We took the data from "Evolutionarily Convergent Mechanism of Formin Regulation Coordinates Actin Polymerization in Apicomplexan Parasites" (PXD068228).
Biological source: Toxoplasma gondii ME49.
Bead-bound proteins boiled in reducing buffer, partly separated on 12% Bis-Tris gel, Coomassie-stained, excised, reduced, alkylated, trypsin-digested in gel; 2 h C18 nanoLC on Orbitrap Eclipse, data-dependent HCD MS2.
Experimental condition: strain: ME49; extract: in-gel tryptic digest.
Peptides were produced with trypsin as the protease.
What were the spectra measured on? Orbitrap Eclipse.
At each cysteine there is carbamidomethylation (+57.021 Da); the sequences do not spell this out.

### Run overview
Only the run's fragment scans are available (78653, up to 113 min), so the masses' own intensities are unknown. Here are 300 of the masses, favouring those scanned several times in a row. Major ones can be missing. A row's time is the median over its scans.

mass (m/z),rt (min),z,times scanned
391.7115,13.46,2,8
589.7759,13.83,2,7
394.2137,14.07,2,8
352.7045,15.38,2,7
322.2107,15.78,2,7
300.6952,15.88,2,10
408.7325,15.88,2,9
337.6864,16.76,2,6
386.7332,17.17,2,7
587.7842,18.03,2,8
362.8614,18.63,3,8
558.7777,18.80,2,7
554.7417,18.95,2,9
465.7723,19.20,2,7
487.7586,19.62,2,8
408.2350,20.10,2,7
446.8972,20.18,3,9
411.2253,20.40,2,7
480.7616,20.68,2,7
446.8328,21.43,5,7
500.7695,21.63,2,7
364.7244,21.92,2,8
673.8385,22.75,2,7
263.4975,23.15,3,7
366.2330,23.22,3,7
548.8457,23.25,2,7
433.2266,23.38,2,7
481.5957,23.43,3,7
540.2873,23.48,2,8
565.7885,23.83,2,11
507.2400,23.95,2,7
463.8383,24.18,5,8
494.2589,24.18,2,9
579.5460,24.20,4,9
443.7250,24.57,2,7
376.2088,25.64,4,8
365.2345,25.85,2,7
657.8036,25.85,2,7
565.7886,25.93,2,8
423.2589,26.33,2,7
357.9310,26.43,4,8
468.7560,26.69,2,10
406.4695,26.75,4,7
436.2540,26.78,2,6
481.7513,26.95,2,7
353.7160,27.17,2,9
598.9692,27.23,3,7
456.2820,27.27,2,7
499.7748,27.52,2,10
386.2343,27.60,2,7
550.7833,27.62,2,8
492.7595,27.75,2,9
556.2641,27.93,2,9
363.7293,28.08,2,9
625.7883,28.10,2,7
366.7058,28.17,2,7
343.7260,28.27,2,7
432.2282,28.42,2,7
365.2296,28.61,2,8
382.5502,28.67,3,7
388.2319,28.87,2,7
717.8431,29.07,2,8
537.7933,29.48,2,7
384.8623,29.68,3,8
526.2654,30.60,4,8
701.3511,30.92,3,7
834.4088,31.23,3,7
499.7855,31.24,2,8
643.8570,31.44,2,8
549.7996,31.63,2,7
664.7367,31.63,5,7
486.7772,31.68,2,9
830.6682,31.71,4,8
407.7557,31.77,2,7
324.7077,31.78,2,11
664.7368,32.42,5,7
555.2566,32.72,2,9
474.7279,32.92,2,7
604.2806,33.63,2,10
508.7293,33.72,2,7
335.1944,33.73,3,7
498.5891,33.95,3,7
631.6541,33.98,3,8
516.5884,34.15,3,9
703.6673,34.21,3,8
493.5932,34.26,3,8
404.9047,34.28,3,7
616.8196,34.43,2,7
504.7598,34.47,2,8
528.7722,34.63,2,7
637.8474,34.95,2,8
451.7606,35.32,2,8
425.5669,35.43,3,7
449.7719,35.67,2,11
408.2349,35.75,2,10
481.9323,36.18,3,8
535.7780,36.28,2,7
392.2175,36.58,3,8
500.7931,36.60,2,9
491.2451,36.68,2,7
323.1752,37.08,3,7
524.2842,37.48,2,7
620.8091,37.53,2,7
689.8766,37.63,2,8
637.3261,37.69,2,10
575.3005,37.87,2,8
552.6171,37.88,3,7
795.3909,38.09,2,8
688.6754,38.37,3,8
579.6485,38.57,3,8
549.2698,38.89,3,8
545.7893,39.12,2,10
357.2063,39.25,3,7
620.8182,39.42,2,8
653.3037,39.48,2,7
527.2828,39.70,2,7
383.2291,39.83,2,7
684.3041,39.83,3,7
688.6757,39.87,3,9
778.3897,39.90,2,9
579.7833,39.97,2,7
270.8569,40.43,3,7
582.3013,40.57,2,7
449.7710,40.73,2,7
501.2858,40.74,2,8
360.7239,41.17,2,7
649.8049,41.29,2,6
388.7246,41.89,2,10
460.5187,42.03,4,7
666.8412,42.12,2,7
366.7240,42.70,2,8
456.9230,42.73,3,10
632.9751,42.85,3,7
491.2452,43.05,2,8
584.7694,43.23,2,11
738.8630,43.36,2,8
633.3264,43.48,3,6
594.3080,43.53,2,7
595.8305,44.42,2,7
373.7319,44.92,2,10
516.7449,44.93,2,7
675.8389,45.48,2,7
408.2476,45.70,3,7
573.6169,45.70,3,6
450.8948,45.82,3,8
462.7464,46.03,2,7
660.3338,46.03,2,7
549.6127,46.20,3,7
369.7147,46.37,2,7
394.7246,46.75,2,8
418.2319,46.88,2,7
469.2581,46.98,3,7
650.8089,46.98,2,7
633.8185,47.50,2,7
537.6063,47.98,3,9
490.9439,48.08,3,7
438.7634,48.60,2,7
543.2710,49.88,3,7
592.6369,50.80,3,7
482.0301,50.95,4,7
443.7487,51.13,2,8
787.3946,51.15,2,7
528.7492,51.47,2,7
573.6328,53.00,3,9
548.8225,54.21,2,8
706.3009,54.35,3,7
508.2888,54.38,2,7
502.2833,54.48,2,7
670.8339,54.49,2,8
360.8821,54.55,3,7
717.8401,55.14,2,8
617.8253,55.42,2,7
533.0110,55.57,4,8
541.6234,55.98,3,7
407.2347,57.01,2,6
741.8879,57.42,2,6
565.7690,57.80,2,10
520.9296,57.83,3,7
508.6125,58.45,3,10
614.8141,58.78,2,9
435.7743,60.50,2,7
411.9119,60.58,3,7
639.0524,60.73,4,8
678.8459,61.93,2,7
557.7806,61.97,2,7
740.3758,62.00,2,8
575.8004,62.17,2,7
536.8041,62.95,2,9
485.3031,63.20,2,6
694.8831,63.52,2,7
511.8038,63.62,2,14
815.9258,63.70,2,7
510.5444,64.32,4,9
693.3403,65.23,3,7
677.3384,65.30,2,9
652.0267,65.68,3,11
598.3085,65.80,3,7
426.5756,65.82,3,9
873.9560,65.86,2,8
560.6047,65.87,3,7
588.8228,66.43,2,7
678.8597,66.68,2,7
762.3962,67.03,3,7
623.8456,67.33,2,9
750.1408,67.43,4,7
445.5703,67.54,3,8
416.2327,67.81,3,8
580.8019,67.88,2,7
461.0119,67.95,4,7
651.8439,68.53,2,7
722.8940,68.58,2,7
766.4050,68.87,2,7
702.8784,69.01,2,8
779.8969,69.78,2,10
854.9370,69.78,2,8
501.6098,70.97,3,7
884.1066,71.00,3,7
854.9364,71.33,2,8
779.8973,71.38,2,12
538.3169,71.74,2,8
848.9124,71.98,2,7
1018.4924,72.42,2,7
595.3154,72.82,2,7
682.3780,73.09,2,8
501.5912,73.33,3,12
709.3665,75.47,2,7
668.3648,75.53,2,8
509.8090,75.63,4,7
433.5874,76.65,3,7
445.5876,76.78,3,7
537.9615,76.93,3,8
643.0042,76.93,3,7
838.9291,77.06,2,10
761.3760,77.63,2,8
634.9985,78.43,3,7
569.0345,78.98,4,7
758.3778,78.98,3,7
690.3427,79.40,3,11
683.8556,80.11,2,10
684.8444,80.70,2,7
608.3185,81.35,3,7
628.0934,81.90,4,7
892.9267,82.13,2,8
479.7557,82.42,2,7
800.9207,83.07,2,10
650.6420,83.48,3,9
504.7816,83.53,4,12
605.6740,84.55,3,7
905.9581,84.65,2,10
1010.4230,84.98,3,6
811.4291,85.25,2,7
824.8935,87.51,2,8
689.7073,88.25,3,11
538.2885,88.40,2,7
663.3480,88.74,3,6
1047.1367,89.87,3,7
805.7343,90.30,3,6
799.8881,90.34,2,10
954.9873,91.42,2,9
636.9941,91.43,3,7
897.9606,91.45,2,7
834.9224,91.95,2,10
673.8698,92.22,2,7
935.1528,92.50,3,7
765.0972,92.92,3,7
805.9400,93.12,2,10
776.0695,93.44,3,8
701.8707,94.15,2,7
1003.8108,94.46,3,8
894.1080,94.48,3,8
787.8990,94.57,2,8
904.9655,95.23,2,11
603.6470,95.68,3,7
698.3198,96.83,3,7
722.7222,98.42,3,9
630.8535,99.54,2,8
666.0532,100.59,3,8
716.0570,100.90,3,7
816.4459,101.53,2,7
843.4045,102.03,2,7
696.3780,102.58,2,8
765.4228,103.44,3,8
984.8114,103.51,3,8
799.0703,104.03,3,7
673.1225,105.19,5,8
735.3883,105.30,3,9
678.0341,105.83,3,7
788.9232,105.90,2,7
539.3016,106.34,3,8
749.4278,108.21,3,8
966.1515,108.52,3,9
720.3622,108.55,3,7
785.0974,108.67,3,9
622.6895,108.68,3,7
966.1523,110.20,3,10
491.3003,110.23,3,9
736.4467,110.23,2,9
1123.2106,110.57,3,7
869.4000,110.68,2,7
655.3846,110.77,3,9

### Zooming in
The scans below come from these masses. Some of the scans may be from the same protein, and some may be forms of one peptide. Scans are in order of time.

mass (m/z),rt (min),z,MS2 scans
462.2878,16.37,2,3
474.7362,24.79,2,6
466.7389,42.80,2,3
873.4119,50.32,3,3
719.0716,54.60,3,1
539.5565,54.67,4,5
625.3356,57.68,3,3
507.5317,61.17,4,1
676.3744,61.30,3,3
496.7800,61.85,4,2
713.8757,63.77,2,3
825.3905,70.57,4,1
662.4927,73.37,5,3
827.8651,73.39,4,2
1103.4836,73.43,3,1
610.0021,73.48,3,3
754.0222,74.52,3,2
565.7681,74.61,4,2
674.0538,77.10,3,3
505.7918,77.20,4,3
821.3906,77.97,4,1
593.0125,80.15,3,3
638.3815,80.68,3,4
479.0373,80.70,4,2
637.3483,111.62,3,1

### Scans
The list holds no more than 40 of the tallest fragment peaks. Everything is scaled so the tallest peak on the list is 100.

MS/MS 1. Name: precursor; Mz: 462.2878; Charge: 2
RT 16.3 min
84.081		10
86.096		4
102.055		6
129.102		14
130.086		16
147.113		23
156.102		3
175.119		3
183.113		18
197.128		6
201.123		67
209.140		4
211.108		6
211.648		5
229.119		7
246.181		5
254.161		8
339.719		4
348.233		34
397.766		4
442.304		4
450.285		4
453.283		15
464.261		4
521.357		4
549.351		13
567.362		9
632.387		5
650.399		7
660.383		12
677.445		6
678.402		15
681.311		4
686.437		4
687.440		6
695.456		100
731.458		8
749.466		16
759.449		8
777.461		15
Fragment annotation: immonium K-NH3 = 84.081 | a1 = 102.055 | y1-H2O = 129.102 | y1-NH3 = 130.086 | y1 = 147.113 | VP internal = 197.128 | a2 = 201.123 | b2-H2O = 211.108 | b2 = 229.119 | y2 = 246.181 | PR internal = 254.161 | y6-NH3^2 = 339.719 | y6^2 = 348.233 | y7^2 = 397.766 | y4 = 442.304 | VPRP internal = 450.285 | parent-H2O^2 = 453.283 | b4-H2O = 464.261 | PRPVV internal = 549.351 | b6-H2O = 660.383 | y6 = 695.456 | a7 = 749.466 | b7-H2O = 759.449 | b7 = 777.461
Best candidate: EVPRPVVK (99%)

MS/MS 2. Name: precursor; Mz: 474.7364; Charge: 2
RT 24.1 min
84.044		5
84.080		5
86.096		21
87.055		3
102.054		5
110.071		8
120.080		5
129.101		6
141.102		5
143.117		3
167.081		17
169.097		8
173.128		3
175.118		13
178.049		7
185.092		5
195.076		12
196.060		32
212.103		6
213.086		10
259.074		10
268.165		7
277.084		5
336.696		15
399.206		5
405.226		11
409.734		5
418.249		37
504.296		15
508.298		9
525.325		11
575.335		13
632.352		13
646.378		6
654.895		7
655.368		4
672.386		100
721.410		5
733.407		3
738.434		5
Fragment annotation: immonium E-H2O = 84.044 | a1 = 102.054 | PA-CO internal = 141.102 | PA internal = 169.097 | y1 = 175.118 | b2-CH4SO = 213.086 | b2-H2O = 259.074 | PAV internal = 268.165 | b2 = 277.084 | y6^2 = 336.696 | PAVM internal = 399.206 | y3 = 405.226 | y4 = 504.296 | y5 = 575.335 | y6 = 672.386
Best candidate: EM[+15.9949]PAVMVR (99%)

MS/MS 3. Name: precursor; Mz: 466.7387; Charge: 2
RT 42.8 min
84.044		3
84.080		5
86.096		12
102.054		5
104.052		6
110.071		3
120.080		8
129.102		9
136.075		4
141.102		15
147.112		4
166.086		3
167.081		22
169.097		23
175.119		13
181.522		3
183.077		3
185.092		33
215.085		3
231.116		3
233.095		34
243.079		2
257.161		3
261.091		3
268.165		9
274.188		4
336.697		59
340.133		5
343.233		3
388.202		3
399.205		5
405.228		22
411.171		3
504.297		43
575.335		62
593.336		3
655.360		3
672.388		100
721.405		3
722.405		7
Compared with scan 2, the neutral mass is about 16.00 Da lighter. The peaks in common include that scan's y1, y3, y4, y5, y6 and y6^2. Moved by the same mass: that scan's b2 to 261.091.
Fragment annotation: immonium E-H2O = 84.044 | a1 = 102.054 | immonium M = 104.052 | PA-CO internal = 141.102 | PA internal = 169.097 | y1 = 175.119 | VM internal = 231.116 | a2 = 233.095 | b2-H2O = 243.079 | y2-NH3 = 257.161 | b2 = 261.091 | PAV internal = 268.165 | y2 = 274.188 | y6^2 = 336.697 | b3-H2O = 340.133 | y3-NH3 = 388.202 | MPAV internal = 399.205 | y3 = 405.228 | b4-H2O = 411.171 | y4 = 504.297 | y5 = 575.335 | y6-NH3 = 655.360 | y6 = 672.388
Best candidate: EMPAVMVR (99%)

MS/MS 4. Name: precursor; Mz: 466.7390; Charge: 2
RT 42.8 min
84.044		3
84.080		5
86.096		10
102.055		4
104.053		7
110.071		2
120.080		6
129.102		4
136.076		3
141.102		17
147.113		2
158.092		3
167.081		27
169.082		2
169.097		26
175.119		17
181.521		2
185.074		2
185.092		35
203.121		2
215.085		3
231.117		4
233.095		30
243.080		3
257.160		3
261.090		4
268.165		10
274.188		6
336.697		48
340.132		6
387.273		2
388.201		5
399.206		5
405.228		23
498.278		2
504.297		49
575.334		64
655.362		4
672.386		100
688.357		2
Same precursor as scan 3 and at about the same time. Shared peaks include that scan's b2, y1, y2, y3, y4, y5, y6 and y6^2.
Fragment annotation: immonium E-H2O = 84.044 | a1 = 102.055 | immonium M = 104.053 | PA-CO internal = 141.102 | y1-NH3 = 158.092 | PA internal = 169.097 | y1 = 175.119 | VM-CO internal = 203.121 | VM internal = 231.117 | a2 = 233.095 | b2-H2O = 243.080 | y2-NH3 = 257.160 | b2 = 261.090 | PAV internal = 268.165 | y2 = 274.188 | y6^2 = 336.697 | b3-H2O = 340.132 | y3-NH3 = 388.201 | MPAV internal = 399.206 | y3 = 405.228 | PAVMV internal = 498.278 | y4 = 504.297 | y5 = 575.334 | y6-NH3 = 655.362 | y6 = 672.386
Best candidate: EMPAVMVR (99%)

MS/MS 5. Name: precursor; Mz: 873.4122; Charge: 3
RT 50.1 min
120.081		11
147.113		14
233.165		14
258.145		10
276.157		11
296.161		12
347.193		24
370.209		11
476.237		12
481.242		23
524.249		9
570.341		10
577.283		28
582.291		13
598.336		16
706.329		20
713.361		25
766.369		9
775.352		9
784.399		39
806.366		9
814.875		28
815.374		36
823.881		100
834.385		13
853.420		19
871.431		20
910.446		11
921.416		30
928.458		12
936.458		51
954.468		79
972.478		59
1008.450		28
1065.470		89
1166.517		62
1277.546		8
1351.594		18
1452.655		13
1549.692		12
Fragment annotation: immonium F = 120.081 | y1 = 147.113 | a2 = 233.165 | y2-H2O = 258.145 | y2 = 276.157 | TPP internal = 296.161 | y3 = 347.193 | y4 = 476.237 | PPTGQ internal = 481.242 | a5 = 570.341 | y5 = 577.283 | PPTGQT internal = 582.291 | b5 = 598.336 | y6 = 706.329 | b6 = 713.361 | y15^2 = 775.352 | b7 = 784.399 | y16-H2O^2 = 814.875 | y16-H2O^2+i = 815.374 | y16^2 = 823.881 | y7 = 834.385 | b8-H2O = 853.420 | b8 = 871.431 | y8 = 921.416 | b9-H2O = 954.468 | b9 = 972.478 | y9 = 1008.450 | y10 = 1065.470 | y11 = 1166.517 | y12-NH3 = 1277.546 | y13 = 1351.594 | y14 = 1452.655 | y15 = 1549.692
Best candidate: FLSLHDASTPPTGQTGSSQETEAEK (99%)

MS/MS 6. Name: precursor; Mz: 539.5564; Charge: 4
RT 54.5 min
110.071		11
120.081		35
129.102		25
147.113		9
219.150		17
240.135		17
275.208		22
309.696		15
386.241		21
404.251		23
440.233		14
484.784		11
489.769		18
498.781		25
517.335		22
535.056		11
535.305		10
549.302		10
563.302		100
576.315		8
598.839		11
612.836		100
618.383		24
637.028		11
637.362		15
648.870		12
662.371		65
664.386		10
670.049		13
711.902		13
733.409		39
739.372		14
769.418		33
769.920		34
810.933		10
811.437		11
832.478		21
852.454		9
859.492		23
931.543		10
Fragment annotation: immonium H = 110.071 | immonium F = 120.081 | y1-H2O = 129.102 | y1 = 147.113 | a2 = 219.150 | y2 = 275.208 | y5^2 = 309.696 | y3-H2O = 386.241 | y3 = 404.251 | b8^2 = 498.781 | y4 = 517.335 | parent-H2O^4 = 535.056 | parent-NH3^4 = 535.305 | b9^2 = 563.302 | b10^2 = 612.836 | y5 = 618.383 | y16^3 = 637.028 | y16^3+i = 637.362 | b11^2 = 662.371 | y17^3 = 670.049 | b12^2 = 711.902 | y6 = 733.409 | b13^2 = 769.418 | b13^2+i = 769.920 | b14-H2O^2 = 810.933 | b14-H2O^2+i = 811.437 | y7 = 832.478 | b7 = 859.492 | y8 = 931.543
Best candidate: FVDK[+42.0470]VVEHEVVVDTIEKK (80%)

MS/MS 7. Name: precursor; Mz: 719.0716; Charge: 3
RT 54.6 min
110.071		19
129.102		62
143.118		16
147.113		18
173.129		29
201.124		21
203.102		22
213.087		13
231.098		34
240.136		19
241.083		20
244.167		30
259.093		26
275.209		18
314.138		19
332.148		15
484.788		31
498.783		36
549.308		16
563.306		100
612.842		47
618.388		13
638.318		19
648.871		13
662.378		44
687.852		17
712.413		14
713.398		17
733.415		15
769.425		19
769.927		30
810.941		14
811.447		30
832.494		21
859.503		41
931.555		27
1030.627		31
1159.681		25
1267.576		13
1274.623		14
Fragment annotation: immonium H = 110.071 | y1-H2O = 129.102 | y1 = 147.113 | y2 = 275.209 | b8^2 = 498.783 | b9^2 = 563.306 | b10^2 = 612.842 | y5 = 618.388 | y11^2 = 648.871 | b11^2 = 662.378 | parent-NH3^3 = 713.398 | y6 = 733.415 | b13^2 = 769.425 | b13^2+i = 769.927 | b14-H2O^2 = 810.941 | b14-NH3^2 = 811.447 | y7 = 832.494 | b7 = 859.503 | y8 = 931.555 | y9 = 1030.627 | y10 = 1159.681
Best candidate: FVDK[+42.0470]VVEHEVVVDTIEKK (80%)

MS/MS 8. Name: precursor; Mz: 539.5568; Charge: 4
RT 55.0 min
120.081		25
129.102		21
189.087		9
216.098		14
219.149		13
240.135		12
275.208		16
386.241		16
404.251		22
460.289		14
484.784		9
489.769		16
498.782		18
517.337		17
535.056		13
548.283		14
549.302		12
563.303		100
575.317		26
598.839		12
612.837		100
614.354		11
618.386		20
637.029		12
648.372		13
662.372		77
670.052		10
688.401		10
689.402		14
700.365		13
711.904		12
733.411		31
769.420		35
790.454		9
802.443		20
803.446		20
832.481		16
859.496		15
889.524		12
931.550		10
Fragment annotation: immonium F = 120.081 | y1-H2O = 129.102 | a2 = 219.149 | y2 = 275.208 | y3-H2O = 386.241 | y3 = 404.251 | b8^2 = 498.782 | y4 = 517.337 | parent-H2O^4 = 535.056 | b9^2 = 563.303 | b10^2 = 612.837 | b5-NH3 = 614.354 | y5 = 618.386 | y16^3 = 637.029 | b11^2 = 662.372 | y17^3 = 670.052 | b12^2 = 711.904 | y6 = 733.411 | b13^2 = 769.420 | y14-H2O^2 = 803.446 | y7 = 832.481 | b7 = 859.496 | y8 = 931.550
Best candidate: FVDK[+42.0470]VVEHEVVVDTIEKK (80%)

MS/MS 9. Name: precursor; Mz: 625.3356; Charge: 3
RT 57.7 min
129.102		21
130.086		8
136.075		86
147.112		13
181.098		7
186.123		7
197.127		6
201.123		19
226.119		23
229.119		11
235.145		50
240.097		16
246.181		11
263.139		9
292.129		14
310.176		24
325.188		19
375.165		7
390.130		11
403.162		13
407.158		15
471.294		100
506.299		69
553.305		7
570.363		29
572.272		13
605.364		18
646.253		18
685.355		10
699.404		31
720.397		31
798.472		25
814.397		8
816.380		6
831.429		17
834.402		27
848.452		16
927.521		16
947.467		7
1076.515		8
Fragment annotation: y1-H2O = 129.102 | y1-NH3 = 130.086 | immonium Y = 136.075 | y1 = 147.112 | GK internal = 186.123 | VP internal = 197.127 | EV-CO internal = 201.123 | PQ internal = 226.119 | EV internal = 229.119 | a2 = 235.145 | y2 = 246.181 | b2 = 263.139 | VPQ internal = 325.188 | y4 = 471.294 | y5 = 570.363 | y6 = 699.404 | y7 = 798.472 | b7-H2O = 816.380 | b7 = 834.402 | y8 = 927.521 | b9 = 1076.515
Best candidate: YVGKQEEIEVEVPQVK (99%)

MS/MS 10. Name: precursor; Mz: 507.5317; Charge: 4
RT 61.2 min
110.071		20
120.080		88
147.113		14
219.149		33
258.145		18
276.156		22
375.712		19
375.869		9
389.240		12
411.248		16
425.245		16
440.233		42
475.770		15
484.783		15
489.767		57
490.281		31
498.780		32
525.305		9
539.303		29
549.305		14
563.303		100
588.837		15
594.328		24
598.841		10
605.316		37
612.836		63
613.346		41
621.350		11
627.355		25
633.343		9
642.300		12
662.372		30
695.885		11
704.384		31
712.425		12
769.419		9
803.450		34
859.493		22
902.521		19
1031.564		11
Fragment annotation: immonium H = 110.071 | immonium F = 120.080 | y1 = 147.113 | a2 = 219.149 | y2-H2O = 258.145 | y2 = 276.156 | b9^3 = 375.869 | y3 = 389.240 | b8^2 = 498.780 | b9^2 = 563.303 | y15^3 = 594.328 | y5 = 605.316 | b10^2 = 612.836 | y16^3 = 627.355 | b11^2 = 662.372 | y6 = 704.384 | b13^2 = 769.419 | y7 = 803.450 | b7 = 859.493 | y8 = 902.521 | y9 = 1031.564
Best candidate: FVDK[+42.0470]VVEHEVVVDTIEK (80%)

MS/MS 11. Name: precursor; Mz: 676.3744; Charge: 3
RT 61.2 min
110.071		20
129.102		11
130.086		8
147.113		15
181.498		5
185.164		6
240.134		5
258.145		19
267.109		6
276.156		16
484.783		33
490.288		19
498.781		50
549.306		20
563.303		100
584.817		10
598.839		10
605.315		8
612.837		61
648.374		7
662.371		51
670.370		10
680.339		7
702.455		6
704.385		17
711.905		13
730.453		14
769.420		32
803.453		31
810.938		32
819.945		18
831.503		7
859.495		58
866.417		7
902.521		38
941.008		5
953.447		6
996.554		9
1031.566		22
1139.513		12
Fragment annotation: immonium H = 110.071 | y1-H2O = 129.102 | y1-NH3 = 130.086 | y1 = 147.113 | y2-H2O = 258.145 | EH internal = 267.109 | y2 = 276.156 | y4 = 490.288 | b8^2 = 498.781 | b9^2 = 563.303 | y10^2 = 584.817 | y5 = 605.315 | b10^2 = 612.837 | b11^2 = 662.371 | parent-H2O^3 = 670.370 | a6 = 702.455 | y6 = 704.385 | b12^2 = 711.905 | b6 = 730.453 | b13^2 = 769.420 | y7 = 803.453 | b14-H2O^2 = 810.938 | b14^2 = 819.945 | a7 = 831.503 | b7 = 859.495 | y8 = 902.521 | b16^2 = 941.008 | b8 = 996.554 | y9 = 1031.566
Best candidate: FVDK[+42.0470]VVEHEVVVDTIEK (85%)

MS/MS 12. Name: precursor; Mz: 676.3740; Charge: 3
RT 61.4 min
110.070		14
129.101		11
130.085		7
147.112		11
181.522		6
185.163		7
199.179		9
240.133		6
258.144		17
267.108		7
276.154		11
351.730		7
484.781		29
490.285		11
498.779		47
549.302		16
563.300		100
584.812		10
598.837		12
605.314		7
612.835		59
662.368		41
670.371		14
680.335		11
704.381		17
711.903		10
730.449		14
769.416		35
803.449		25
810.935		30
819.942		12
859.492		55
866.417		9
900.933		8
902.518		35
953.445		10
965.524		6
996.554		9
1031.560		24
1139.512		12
Same precursor as scan 11 and at about the same time. Recurring here: scan 11's y2, y4, y5, y6, y7, y8, y9 and y10^2.
Fragment annotation: immonium H = 110.070 | y1-H2O = 129.101 | y1-NH3 = 130.085 | y1 = 147.112 | y2-H2O = 258.144 | EH internal = 267.108 | y2 = 276.154 | y4 = 490.285 | b8^2 = 498.779 | b9^2 = 563.300 | y10^2 = 584.812 | y5 = 605.314 | b10^2 = 612.835 | b11^2 = 662.368 | parent-H2O^3 = 670.371 | y6 = 704.381 | b12^2 = 711.903 | b6 = 730.449 | b13^2 = 769.416 | y7 = 803.449 | b14-H2O^2 = 810.935 | b14^2 = 819.942 | b7 = 859.492 | y8 = 902.518 | b8 = 996.554 | y9 = 1031.560
Best candidate: FVDK[+42.0470]VVEHEVVVDTIEK (85%)

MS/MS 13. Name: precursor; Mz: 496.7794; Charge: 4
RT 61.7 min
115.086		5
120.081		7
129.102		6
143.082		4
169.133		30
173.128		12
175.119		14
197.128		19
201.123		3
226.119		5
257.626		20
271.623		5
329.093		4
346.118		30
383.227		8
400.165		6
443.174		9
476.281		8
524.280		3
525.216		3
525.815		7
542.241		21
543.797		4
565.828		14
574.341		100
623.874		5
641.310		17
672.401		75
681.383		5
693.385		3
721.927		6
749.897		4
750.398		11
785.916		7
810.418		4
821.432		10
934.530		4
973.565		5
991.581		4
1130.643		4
Fragment annotation: PV-CO internal = 169.133 | y1 = 175.119 | PV internal = 197.128 | QP internal = 226.119 | b3-NH3 = 329.093 | b3 = 346.118 | y9^3 = 383.227 | b4 = 443.174 | y7^2 = 476.281 | b5-NH3 = 525.216 | y8^2 = 525.815 | b5 = 542.241 | y9-NH3^2 = 565.828 | y9^2 = 574.341 | y10^2 = 623.874 | b6 = 641.310 | y11^2 = 672.401 | y5-NH3 = 693.385 | y12^2 = 721.927 | y6-NH3 = 821.432 | y7-NH3 = 934.530 | y9-NH3 = 1130.643
Best candidate: CGQPVVPVPVIQEIHRR (99%)

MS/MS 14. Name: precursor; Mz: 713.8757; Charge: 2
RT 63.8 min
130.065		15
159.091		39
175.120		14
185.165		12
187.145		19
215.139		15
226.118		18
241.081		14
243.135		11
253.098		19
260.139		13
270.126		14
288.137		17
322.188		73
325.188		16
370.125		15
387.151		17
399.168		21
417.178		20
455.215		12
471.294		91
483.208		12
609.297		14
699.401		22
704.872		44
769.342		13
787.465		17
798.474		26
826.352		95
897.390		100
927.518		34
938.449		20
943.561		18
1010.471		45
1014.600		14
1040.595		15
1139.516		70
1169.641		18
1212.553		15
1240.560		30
Relative to scan 9, this peptide measures about 447.25 Da lighter. Recurring here: that scan's y4, y6, y7 and y8. Moved by the same mass: scan 9's b7 to 387.151 (b3 here).
Fragment annotation: b2-NH3 = 241.081 | VPQ internal = 325.188 | b3-NH3 = 370.125 | b3 = 387.151 | y4 = 471.294 | b4-NH3 = 483.208 | y6 = 699.401 | parent-H2O^2 = 704.872 | y7 = 798.474 | y8 = 927.518 | b8-H2O = 938.449 | y9 = 1040.595 | y10 = 1169.641
Best candidate: QEEIEVEVPQVK (99%)

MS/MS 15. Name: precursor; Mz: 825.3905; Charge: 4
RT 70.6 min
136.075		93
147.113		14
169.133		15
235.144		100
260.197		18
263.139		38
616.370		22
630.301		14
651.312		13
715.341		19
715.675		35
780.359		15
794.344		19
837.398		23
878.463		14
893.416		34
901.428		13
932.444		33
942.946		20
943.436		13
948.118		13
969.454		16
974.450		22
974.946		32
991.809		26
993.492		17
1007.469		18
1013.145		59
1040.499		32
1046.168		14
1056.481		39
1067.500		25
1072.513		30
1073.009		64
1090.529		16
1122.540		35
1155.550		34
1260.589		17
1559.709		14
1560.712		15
Fragment annotation: immonium Y = 136.075 | y1 = 147.113 | a2 = 235.144 | y2 = 260.197 | b2 = 263.139 | y5 = 616.370 | y10^2 = 630.301 | y18^3 = 715.341 | y18^3+i = 715.675 | y13^2 = 780.359 | y7 = 878.463 | y16^2 = 974.450 | y16^2+i = 974.946 | y8 = 993.492 | b9 = 1056.481 | y18^2 = 1072.513 | y18^2+i = 1073.009 | y9 = 1122.540 | b10 = 1155.550 | y13 = 1559.709 | y13+i = 1560.712
Best candidate: VYNQGVEHEVPVM[+15.9949]QINADHEDFDVEQIK (90%)

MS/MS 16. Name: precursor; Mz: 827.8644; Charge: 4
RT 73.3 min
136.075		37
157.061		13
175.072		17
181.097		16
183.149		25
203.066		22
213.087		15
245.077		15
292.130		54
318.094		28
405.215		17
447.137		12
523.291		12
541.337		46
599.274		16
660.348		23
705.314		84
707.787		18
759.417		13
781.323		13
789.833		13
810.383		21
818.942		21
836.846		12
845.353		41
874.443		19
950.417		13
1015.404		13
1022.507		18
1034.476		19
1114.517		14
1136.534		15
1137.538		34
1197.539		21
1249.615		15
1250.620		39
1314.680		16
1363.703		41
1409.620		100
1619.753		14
Fragment annotation: immonium Y = 136.075 | a2 = 175.072 | b2 = 203.066 | PD internal = 213.087 | DE internal = 245.077 | b3 = 318.094 | b4 = 447.137 | y4 = 523.291 | y9^2 = 599.274 | y5 = 660.348 | y11^2 = 705.314 | b12^2 = 707.787 | y6 = 759.417 | b13^2 = 781.323 | y13^2 = 810.383 | b14^2 = 845.353 | y7 = 874.443 | b16^2 = 950.417 | y8 = 1034.476 | y9 = 1197.539 | y11 = 1409.620 | y13 = 1619.753
Best candidate: SDDEETDEKHLDFQPLPDYCDVHQFTK (99%)

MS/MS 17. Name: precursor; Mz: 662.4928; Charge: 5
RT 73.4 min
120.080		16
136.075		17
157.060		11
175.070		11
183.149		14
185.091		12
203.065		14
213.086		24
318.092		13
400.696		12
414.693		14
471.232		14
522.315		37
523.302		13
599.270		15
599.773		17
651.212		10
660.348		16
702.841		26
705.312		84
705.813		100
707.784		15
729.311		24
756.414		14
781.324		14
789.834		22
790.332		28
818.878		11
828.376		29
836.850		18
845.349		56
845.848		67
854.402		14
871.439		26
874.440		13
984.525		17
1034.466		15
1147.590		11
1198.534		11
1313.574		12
The same neutral mass as scan 16, in a different charge state and at about the same time. Recurring here: that scan's b12^2, b13^2, b14^2, y5, y7, y8, y9^2 and y11^2.
Fragment annotation: immonium F = 120.080 | immonium Y = 136.075 | a2 = 175.070 | b2 = 203.065 | b3 = 318.092 | y9^2 = 599.270 | y9^2+i = 599.773 | PDYCD internal = 651.212 | y5 = 660.348 | y11^2 = 705.312 | y11^2+i = 705.813 | b12^2 = 707.784 | b13^2 = 781.324 | b14^2 = 845.349 | b14^2+i = 845.848 | y7 = 874.440 | y8 = 1034.466
Best candidate: SDDEETDEKHLDFQPLPDYCDVHQFTK (90%)
Likely co-fragmented peptide: SHHYGFVLAGSSPCYLDAYPLHR, 4+, precursor 662.57. Ions: y4 = 522.315 | b6 = 729.311 | y6 = 756.414 | b7 = 828.376 | y7 = 871.439 | y8 = 984.525 | y9 = 1147.590

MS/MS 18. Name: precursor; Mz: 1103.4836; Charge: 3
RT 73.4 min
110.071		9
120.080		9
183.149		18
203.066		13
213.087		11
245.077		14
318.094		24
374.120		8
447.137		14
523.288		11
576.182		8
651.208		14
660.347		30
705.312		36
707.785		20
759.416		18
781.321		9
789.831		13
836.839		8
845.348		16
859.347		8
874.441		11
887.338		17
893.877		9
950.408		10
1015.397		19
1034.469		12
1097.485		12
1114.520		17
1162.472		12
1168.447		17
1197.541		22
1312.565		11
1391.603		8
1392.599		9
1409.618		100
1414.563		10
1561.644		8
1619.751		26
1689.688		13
The same neutral mass as scan 16, at another charge and at about the same time. Recurring here: that scan's y5, y6, y7, y8, y9, y11, y11^2 and y13.
Fragment annotation: immonium H = 110.071 | immonium F = 120.080 | b2 = 203.066 | PD internal = 213.087 | DE internal = 245.077 | b3 = 318.094 | DEE internal = 374.120 | b4 = 447.137 | y4 = 523.288 | b5 = 576.182 | PDYCD internal = 651.208 | y5 = 660.347 | y11^2 = 705.312 | b12^2 = 707.785 | y6 = 759.416 | b13^2 = 781.321 | b14-NH3^2 = 836.839 | b14^2 = 845.348 | y7 = 874.441 | b15^2 = 893.877 | y8 = 1034.469 | parent-H2O^3 = 1097.485 | b10-H2O = 1168.447 | y9 = 1197.541 | y10 = 1312.565 | y11-H2O = 1391.603 | y11-NH3 = 1392.599 | y11 = 1409.618 | b12 = 1414.563 | b13 = 1561.644 | y13 = 1619.751 | b14 = 1689.688
Best candidate: SDDEETDEKHLDFQPLPDYCDVHQFTK (99%)

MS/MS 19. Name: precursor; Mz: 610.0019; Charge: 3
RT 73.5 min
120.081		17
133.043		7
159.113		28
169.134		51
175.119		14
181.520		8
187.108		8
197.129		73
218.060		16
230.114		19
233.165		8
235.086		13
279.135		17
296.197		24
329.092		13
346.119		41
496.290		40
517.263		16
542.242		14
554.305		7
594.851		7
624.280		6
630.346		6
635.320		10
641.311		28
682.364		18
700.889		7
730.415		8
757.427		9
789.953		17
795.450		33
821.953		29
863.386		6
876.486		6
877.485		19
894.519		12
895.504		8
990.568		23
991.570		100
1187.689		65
Relative to scan 13, the neutral mass is about 156.10 Da lighter. Shared peaks include that scan's b3, b5, b6 and y1. Moved by the same mass, divided by the ion's charge: that scan's y9^2 to 496.290 (y8^2 here).
Fragment annotation: a1 = 133.043 | PV-CO internal = 169.134 | y1 = 175.119 | PV internal = 197.129 | b2 = 218.060 | PVV internal = 296.197 | b3-NH3 = 329.092 | b3 = 346.119 | y8^2 = 496.290 | b5 = 542.242 | y4 = 554.305 | b6-NH3 = 624.280 | b6 = 641.311 | y5 = 682.364 | y6 = 795.450 | y7-NH3 = 877.485 | y7 = 894.519 | y8 = 991.570 | y10 = 1187.689
Best candidate: CGQPVVPVPVIQEIHR (99%)

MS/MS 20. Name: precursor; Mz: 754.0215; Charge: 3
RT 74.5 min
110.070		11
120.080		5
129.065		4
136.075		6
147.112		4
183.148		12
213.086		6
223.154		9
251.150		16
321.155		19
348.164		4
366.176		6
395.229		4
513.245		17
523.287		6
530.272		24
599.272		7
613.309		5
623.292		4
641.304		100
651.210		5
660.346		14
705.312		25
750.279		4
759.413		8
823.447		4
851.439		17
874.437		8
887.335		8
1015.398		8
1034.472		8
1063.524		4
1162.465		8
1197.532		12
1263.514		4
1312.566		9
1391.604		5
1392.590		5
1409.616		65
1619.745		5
Against scan 17, the neutral mass is about 1048.38 Da lighter. Recurring here: that scan's y5, y7, y8, y9^2 and y11^2. Shifted by that mass, divided by the ion's charge: that scan's b14^2 to 321.155 (b5^2 here).
Fragment annotation: immonium H = 110.070 | immonium F = 120.080 | immonium Y = 136.075 | y1 = 147.112 | PD internal = 213.086 | a2 = 223.154 | b2 = 251.150 | b5^2 = 321.155 | b3-H2O = 348.164 | b3 = 366.176 | y3 = 395.229 | b4 = 513.245 | y4 = 523.287 | y9^2 = 599.272 | a5 = 613.309 | b5-H2O = 623.292 | b5 = 641.304 | PDYCD internal = 651.210 | y5 = 660.346 | y11^2 = 705.312 | PDYCDV internal = 750.279 | y6 = 759.413 | a7 = 823.447 | b7 = 851.439 | y7 = 874.437 | y8 = 1034.472 | b9 = 1063.524 | y9 = 1197.532 | y10 = 1312.566 | y11-H2O = 1391.604 | y11-NH3 = 1392.590 | y11 = 1409.616 | y13 = 1619.745
Best candidate: HLDFQPLPDYCDVHQFTK (99%)

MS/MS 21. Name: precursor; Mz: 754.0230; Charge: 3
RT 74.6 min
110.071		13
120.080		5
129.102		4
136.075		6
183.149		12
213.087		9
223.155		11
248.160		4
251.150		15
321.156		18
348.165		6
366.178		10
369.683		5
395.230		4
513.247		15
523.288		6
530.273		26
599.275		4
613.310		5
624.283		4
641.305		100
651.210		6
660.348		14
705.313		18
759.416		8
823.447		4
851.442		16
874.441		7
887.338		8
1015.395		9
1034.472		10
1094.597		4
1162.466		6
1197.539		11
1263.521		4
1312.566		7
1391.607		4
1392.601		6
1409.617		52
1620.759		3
The same precursor as scan 20 and at about the same time. Recurring here: that scan's y6, y7, y8, y9, y9^2, y10, y11 and y11^2.
Fragment annotation: immonium H = 110.071 | immonium F = 120.080 | y1-H2O = 129.102 | immonium Y = 136.075 | PD internal = 213.087 | a2 = 223.155 | y2 = 248.160 | b2 = 251.150 | b5^2 = 321.156 | b3-H2O = 348.165 | b3 = 366.178 | b6^2 = 369.683 | y3 = 395.230 | b4 = 513.247 | y4 = 523.288 | y9^2 = 599.275 | a5 = 613.310 | b5-NH3 = 624.283 | b5 = 641.305 | PDYCD internal = 651.210 | y5 = 660.348 | y11^2 = 705.313 | y6 = 759.416 | a7 = 823.447 | b7 = 851.442 | y7 = 874.441 | y8 = 1034.472 | y9 = 1197.539 | y10 = 1312.566 | y11-H2O = 1391.607 | y11-NH3 = 1392.601 | y11 = 1409.617
Best candidate: HLDFQPLPDYCDVHQFTK (99%)

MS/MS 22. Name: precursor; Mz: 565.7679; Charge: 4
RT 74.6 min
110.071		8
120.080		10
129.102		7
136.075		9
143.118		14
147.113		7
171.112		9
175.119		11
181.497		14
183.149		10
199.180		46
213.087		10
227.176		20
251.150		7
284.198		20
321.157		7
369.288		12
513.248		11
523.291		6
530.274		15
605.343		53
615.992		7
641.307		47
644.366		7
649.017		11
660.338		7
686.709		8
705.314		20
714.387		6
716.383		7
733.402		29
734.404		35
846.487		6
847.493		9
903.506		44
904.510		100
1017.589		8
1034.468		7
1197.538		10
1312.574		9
Same neutral mass as scan 20, at another charge and at about the same time. The peaks in common include that scan's b5, b5^2, y1, y4, y8, y9, y10 and y11^2.
Fragment annotation: immonium H = 110.071 | immonium F = 120.080 | y1-H2O = 129.102 | immonium Y = 136.075 | y1 = 147.113 | b2 = 251.150 | b5^2 = 321.157 | b4 = 513.248 | y4 = 523.291 | b5 = 641.307 | y11^2 = 705.314 | y8 = 1034.468 | y9 = 1197.538 | y10 = 1312.574
Best candidate: HLDFQPLPDYCDVHQFTK (99%)
Likely co-fragmented peptide: LLGIQPYGLR, 2+, precursor 565.34. Ions: y1 = 175.119 | b2 = 227.176 | b3 = 284.198 | y5 = 605.343 | y6 = 733.402 | y7 = 846.487 | y8 = 903.506

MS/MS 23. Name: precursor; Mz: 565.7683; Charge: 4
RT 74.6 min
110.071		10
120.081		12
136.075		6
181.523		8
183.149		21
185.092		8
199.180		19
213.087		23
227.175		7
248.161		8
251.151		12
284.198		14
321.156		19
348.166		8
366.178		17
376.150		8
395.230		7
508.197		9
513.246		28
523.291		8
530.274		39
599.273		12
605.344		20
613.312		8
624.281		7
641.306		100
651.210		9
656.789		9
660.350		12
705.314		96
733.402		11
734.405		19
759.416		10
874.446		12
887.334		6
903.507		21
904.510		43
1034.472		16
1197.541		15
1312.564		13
Same neutral mass as scan 20, at another charge and at about the same time. Shared peaks include that scan's y5, y6, y7, y8, y9, y9^2, y10 and y11^2.
Fragment annotation: immonium H = 110.071 | immonium F = 120.081 | immonium Y = 136.075 | PD-CO internal = 185.092 | PD internal = 213.087 | y2 = 248.161 | b2 = 251.151 | b5^2 = 321.156 | b3-H2O = 348.166 | b3 = 366.178 | PDY internal = 376.150 | y3 = 395.230 | b4 = 513.246 | y4 = 523.291 | y9^2 = 599.273 | a5 = 613.312 | b5-NH3 = 624.281 | b5 = 641.306 | PDYCD internal = 651.210 | y10^2 = 656.789 | y5 = 660.350 | y11^2 = 705.314 | y6 = 759.416 | y7 = 874.446 | y8 = 1034.472 | y9 = 1197.541 | y10 = 1312.564
Best candidate: HLDFQPLPDYCDVHQFTK (99%)
Likely co-fragmented peptide: LLGIQPYGLR, 2+, precursor 565.34. Ions: b2 = 227.175 | b3 = 284.198 | y5 = 605.344 | y6 = 733.402 | y8 = 903.507

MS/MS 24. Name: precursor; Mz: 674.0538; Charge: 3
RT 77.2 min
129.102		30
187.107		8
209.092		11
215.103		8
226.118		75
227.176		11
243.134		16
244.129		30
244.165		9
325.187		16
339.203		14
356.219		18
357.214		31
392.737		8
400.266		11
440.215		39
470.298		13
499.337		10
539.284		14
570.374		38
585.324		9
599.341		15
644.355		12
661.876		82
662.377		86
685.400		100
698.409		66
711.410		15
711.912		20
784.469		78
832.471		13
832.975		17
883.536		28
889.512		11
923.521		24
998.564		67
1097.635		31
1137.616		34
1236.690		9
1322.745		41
Fragment annotation: y1-H2O = 129.102 | VD-CO internal = 187.107 | VD internal = 215.103 | b2-H2O = 226.118 | II internal = 227.176 | IE internal = 243.134 | b2 = 244.129 | y2 = 244.165 | VPQ internal = 325.187 | b3-H2O = 339.203 | IIE internal = 356.219 | b3 = 357.214 | y7^2 = 392.737 | y3 = 400.266 | PQVD internal = 440.215 | b4 = 470.298 | y4 = 499.337 | PQVDV internal = 539.284 | y5 = 570.374 | b5 = 599.341 | y12^2 = 661.876 | y12^2+i = 662.377 | y6 = 685.400 | b6 = 698.409 | y13^2 = 711.410 | y13^2+i = 711.912 | y7 = 784.469 | y15^2 = 832.471 | y15^2+i = 832.975 | y8 = 883.536 | b8 = 923.521 | y9 = 998.564 | y10 = 1097.635 | b10 = 1137.616 | b11 = 1236.690 | y12 = 1322.745
Best candidate: DKIIEVPQVDVVDAVRPK (99%)

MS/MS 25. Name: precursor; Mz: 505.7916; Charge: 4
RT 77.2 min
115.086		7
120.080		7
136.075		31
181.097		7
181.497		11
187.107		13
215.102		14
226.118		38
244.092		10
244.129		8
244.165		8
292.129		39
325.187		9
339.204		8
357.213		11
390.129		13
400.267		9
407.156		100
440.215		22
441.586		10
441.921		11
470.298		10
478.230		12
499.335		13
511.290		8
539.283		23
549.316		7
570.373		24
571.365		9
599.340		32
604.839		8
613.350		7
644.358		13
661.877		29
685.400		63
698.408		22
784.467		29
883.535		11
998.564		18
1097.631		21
The same neutral mass as scan 24, in a different charge state and at about the same time. The peaks in common include that scan's y4, y5, y6, y7, y8, y9, y10 and y12^2.
Fragment annotation: VD-CO internal = 187.107 | VD internal = 215.102 | b2-H2O = 226.118 | b2 = 244.129 | y2 = 244.165 | VPQ internal = 325.187 | b3-H2O = 339.204 | b3 = 357.213 | y3 = 400.267 | PQVD internal = 440.215 | y12^3 = 441.586 | y12^3+i = 441.921 | b4 = 470.298 | y4 = 499.335 | PQVDV internal = 539.283 | y10^2 = 549.316 | y5 = 570.373 | b5 = 599.340 | y11-NH3^2 = 604.839 | y11^2 = 613.350 | y12^2 = 661.877 | y6 = 685.400 | b6 = 698.408 | y7 = 784.467 | y8 = 883.535 | y9 = 998.564 | y10 = 1097.631
Best candidate: DKIIEVPQVDVVDAVRPK (99%)

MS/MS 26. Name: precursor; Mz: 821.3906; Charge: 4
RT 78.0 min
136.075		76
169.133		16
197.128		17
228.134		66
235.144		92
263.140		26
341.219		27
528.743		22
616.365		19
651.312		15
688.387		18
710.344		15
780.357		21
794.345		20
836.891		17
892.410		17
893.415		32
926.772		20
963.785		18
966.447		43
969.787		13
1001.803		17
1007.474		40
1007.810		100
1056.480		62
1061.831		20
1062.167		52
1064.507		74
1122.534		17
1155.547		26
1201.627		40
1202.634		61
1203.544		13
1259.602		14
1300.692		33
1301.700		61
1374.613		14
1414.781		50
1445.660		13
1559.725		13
Compared with scan 15, this peptide measures about 16.00 Da lighter. Shared peaks include scan 15's b2, b9, b10, y5, y9 and y13^2. Moved by the same mass, divided by the ion's charge: scan 15's y16^2 to 966.447, y18^2 to 1064.507.
Fragment annotation: immonium Y = 136.075 | VP-CO internal = 169.133 | VP internal = 197.128 | IN internal = 228.134 | a2 = 235.144 | b2 = 263.140 | b9^2 = 528.743 | y5 = 616.365 | y13^2 = 780.357 | y14^2 = 836.891 | y15-NH3^2 = 892.410 | y24^3 = 926.772 | y16^2 = 966.447 | y26^3 = 1007.474 | y26^3+i = 1007.810 | b9 = 1056.480 | y27^3 = 1061.831 | y27^3+i = 1062.167 | y18^2 = 1064.507 | y9 = 1122.534 | b10 = 1155.547 | y10 = 1259.602 | y11 = 1374.613 | y12 = 1445.660
Best candidate: VYNQGVEHEVPVMQINADHEDFDVEQIK (90%)

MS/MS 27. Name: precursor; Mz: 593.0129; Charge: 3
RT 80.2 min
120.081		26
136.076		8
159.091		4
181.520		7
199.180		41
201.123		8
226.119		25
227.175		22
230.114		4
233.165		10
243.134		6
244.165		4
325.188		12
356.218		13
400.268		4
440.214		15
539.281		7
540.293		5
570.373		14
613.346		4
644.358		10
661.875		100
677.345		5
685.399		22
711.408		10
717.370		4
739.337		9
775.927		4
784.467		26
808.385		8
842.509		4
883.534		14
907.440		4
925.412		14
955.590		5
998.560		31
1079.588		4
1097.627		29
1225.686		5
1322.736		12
Compared with scan 25, this peptide measures about 243.12 Da lighter. The peaks in common include scan 25's y5, y6, y7, y8, y9, y10, y11^2 and y12^2. Shifted by that mass: that scan's b4 to 227.175 (b2 here), b5 to 356.218 (b3 here).
Fragment annotation: a2 = 199.180 | PQ internal = 226.119 | b2 = 227.175 | IE internal = 243.134 | y2 = 244.165 | VPQ internal = 325.188 | b3 = 356.218 | y3 = 400.268 | PQVD internal = 440.214 | PQVDV internal = 539.281 | y5 = 570.373 | y11^2 = 613.346 | y12^2 = 661.875 | y6 = 685.399 | y13^2 = 711.408 | y14^2 = 775.927 | y7 = 784.467 | y8 = 883.534 | y9 = 998.560 | y10 = 1097.627 | y11 = 1225.686 | y12 = 1322.736
Best candidate: IIEVPQVDVVDAVRPK (99%)

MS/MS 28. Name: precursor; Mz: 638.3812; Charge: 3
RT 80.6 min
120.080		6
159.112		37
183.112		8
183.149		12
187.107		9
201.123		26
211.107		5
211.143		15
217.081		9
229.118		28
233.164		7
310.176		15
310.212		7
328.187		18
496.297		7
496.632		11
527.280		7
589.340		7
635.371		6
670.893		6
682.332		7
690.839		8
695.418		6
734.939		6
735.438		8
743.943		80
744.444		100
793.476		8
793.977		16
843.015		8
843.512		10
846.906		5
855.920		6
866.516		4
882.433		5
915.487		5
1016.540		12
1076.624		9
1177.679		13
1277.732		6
Fragment annotation: immonium F = 120.080 | y3^2 = 159.112 | PI-CO internal = 183.149 | a2 = 201.123 | b2-H2O = 211.107 | PI internal = 211.143 | b2 = 229.118 | b3-H2O = 310.176 | VPI internal = 310.212 | b3 = 328.187 | y10^2 = 589.340 | y12^2 = 695.418 | y13-H2O^2 = 734.939 | y13-H2O^2+i = 735.438 | y13^2 = 743.943 | y13^2+i = 744.444 | y14^2 = 793.476 | y14^2+i = 793.977 | y15^2 = 843.015 | y15^2+i = 843.512 | y9 = 1076.624 | y10 = 1177.679
Best candidate: EVVVPIVTGFTHK[+42.0470]FVAK (35%)

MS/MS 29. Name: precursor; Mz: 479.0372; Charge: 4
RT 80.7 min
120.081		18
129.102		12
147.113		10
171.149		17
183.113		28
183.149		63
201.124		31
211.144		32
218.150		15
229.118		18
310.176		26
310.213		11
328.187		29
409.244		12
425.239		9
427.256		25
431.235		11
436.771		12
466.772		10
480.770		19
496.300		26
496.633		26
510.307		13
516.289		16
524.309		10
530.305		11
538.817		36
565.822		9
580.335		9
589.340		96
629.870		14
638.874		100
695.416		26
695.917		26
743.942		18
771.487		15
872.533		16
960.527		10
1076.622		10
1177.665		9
Fragment annotation: immonium F = 120.081 | y1-H2O = 129.102 | y1 = 147.113 | PI-CO internal = 183.149 | a2 = 201.124 | PI internal = 211.144 | y2 = 218.150 | b2 = 229.118 | b3-H2O = 310.176 | VPI internal = 310.213 | b3 = 328.187 | b4-H2O = 409.244 | b4 = 427.256 | y7^2 = 436.771 | y13^3 = 496.300 | y13^3+i = 496.633 | y8^2 = 510.307 | b5 = 524.309 | y9-NH3^2 = 530.305 | y9^2 = 538.817 | y10-H2O^2 = 580.335 | y10^2 = 589.340 | y11-H2O^2 = 629.870 | y11^2 = 638.874 | y12^2 = 695.416 | y12^2+i = 695.917 | y13^2 = 743.942 | y6 = 771.487 | y7 = 872.533 | y9 = 1076.622 | y10 = 1177.665
Best candidate: EVVVPIVTGFTHK[+42.0470]FVAK (85%)

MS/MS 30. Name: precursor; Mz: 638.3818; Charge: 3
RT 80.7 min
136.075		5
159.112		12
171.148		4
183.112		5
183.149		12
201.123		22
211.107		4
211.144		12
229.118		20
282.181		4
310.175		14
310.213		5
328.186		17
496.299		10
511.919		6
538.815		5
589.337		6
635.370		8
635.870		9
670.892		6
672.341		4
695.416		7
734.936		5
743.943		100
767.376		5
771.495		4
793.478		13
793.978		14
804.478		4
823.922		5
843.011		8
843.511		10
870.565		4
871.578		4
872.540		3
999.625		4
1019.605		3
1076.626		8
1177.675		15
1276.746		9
The same neutral mass as scan 29, at another charge and at about the same time. The peaks in common include scan 29's y6, y7, y9, y9^2, y10, y10^2, y12^2 and y13^2.
Fragment annotation: y3^2 = 159.112 | PI-CO internal = 183.149 | a2 = 201.123 | b2-H2O = 211.107 | PI internal = 211.144 | b2 = 229.118 | b3-H2O = 310.175 | VPI internal = 310.213 | b3 = 328.186 | y9^2 = 538.815 | y10^2 = 589.337 | y12^2 = 695.416 | y13-H2O^2 = 734.936 | y13^2 = 743.943 | y6 = 771.495 | y14^2 = 793.478 | y14^2+i = 793.978 | y15^2 = 843.011 | y15^2+i = 843.511 | y7 = 872.540 | y8 = 1019.605 | y9 = 1076.626 | y10 = 1177.675 | y11 = 1276.746
Best candidate: EVVVPIVTGFTHK[+42.0470]FVAK (65%) / EVVVPIVTGFTHKFVAK[+42.0470] (20%)
Too few site-determining ions to place the modification firmly.

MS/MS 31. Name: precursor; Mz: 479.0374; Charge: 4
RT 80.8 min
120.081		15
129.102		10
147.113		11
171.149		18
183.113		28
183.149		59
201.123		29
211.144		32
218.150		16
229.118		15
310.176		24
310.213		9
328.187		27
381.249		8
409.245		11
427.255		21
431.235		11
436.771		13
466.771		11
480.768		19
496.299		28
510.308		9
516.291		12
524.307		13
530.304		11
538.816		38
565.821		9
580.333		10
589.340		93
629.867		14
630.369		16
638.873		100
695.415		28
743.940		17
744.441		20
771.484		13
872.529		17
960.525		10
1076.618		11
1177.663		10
Same precursor as scan 29 and at about the same time. The peaks in common include that scan's y9, y9^2, y10, y10^2, y11^2, y12^2, y13^2 and y13^3.
Fragment annotation: immonium F = 120.081 | y1-H2O = 129.102 | y1 = 147.113 | PI-CO internal = 183.149 | a2 = 201.123 | PI internal = 211.144 | y2 = 218.150 | b2 = 229.118 | b3-H2O = 310.176 | VPI internal = 310.213 | b3 = 328.187 | b4-H2O = 409.245 | b4 = 427.255 | y7^2 = 436.771 | y13^3 = 496.299 | y8^2 = 510.308 | b5 = 524.307 | y9-NH3^2 = 530.304 | y9^2 = 538.816 | y10-H2O^2 = 580.333 | y10^2 = 589.340 | y11-H2O^2 = 629.867 | y11-H2O^2+i = 630.369 | y11^2 = 638.873 | y12^2 = 695.415 | y13^2 = 743.940 | y13^2+i = 744.441 | y6 = 771.484 | y7 = 872.529 | y9 = 1076.618 | y10 = 1177.663
Best candidate: EVVVPIVTGFTHK[+42.0470]FVAK (85%)

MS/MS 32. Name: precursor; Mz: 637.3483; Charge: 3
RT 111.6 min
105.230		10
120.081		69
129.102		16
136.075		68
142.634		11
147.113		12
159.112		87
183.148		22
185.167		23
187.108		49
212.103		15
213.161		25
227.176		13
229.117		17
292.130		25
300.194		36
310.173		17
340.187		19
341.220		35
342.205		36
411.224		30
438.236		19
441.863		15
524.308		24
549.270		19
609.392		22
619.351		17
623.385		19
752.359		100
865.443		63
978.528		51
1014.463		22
Fragment annotation: y1-H2O = 129.102 | immonium Y = 136.075 | y1 = 147.113 | a2 = 159.112 | VL-CO internal = 185.167 | b2 = 187.108 | VL internal = 213.161 | LL internal = 227.176 | VE internal = 229.117 | YQ internal = 292.130 | b3 = 300.194 | y2 = 310.173 | LVE internal = 342.205 | y3 = 438.236 | y4-NH3 = 549.270 | b6-H2O = 623.385 | y6 = 752.359 | y7 = 865.443 | y8 = 978.528
Best candidate: SVLVELYQLLDAQQYK (99%)

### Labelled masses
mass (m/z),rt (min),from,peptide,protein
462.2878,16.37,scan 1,EVPRPVVK,IMC6
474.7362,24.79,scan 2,EM[+15.9949]PAVMVR,IMC6
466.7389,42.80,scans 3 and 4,EMPAVMVR,IMC6
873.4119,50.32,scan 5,FLSLHDASTPPTGQTGSSQETEAEK,DnaJ domain-containing protein (A0A125YZM0)
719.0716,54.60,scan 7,FVDK[+42.0470]VVEHEVVVDTIEKK (uncertain),"IMC6, if the peptide is right"
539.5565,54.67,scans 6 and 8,FVDK[+42.0470]VVEHEVVVDTIEKK (uncertain),"IMC6, if the peptide is right"
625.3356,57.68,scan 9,YVGKQEEIEVEVPQVK,IMC6
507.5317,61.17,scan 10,FVDK[+42.0470]VVEHEVVVDTIEK (uncertain),"IMC6, if the peptide is right"
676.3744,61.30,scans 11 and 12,FVDK[+42.0470]VVEHEVVVDTIEK,IMC6
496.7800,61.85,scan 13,CGQPVVPVPVIQEIHRR,IMC6
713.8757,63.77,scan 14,QEEIEVEVPQVK,IMC6
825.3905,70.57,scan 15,VYNQGVEHEVPVM[+15.9949]QINADHEDFDVEQIK,IMC6
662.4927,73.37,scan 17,SDDEETDEKHLDFQPLPDYCDVHQFTK,DnaJ domain-containing protein (A0A125YZM0)
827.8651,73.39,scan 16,SDDEETDEKHLDFQPLPDYCDVHQFTK,DnaJ domain-containing protein (A0A125YZM0)
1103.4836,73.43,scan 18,SDDEETDEKHLDFQPLPDYCDVHQFTK,DnaJ domain-containing protein (A0A125YZM0)
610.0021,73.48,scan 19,CGQPVVPVPVIQEIHR,IMC6
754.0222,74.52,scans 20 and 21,HLDFQPLPDYCDVHQFTK,DnaJ domain-containing protein (A0A125YZM0)
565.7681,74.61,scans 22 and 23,HLDFQPLPDYCDVHQFTK,DnaJ domain-containing protein (A0A125YZM0)
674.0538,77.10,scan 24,DKIIEVPQVDVVDAVRPK,IMC6
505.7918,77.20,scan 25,DKIIEVPQVDVVDAVRPK,IMC6
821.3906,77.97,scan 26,VYNQGVEHEVPVMQINADHEDFDVEQIK,IMC6
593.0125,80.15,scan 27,IIEVPQVDVVDAVRPK,IMC6
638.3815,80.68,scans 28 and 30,EVVVPIVTGFTHK[+42.0470]FVAK (site uncertain),IMC6
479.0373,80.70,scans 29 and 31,EVVVPIVTGFTHK[+42.0470]FVAK,IMC6
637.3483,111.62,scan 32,SVLVELYQLLDAQQYK,DnaJ domain-containing protein (A0A125YZM0)

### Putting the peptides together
- Scans 1, 2, 3, 4, 9, 11, 12, 13, 14, 15, 19, 24, 25, 26, 27, 29, 30 and 31: 11 peptides of Alveolin domain containing intermediate filament IMC6 (IMC6, S8F8Q1). These scans cover residues 125-187, 192-208, 213-253 and 309-316 of its 444 residues. Scans 6, 7, 8, 10 and 28 may belong here too.
- Scans 5, 16, 17, 18, 20, 21, 22, 23 and 32: 4 peptides of DnaJ domain-containing protein (TGME49_232050, A0A125YZM0). These scans cover residues 721-745 and 750-792 of its 869 residues.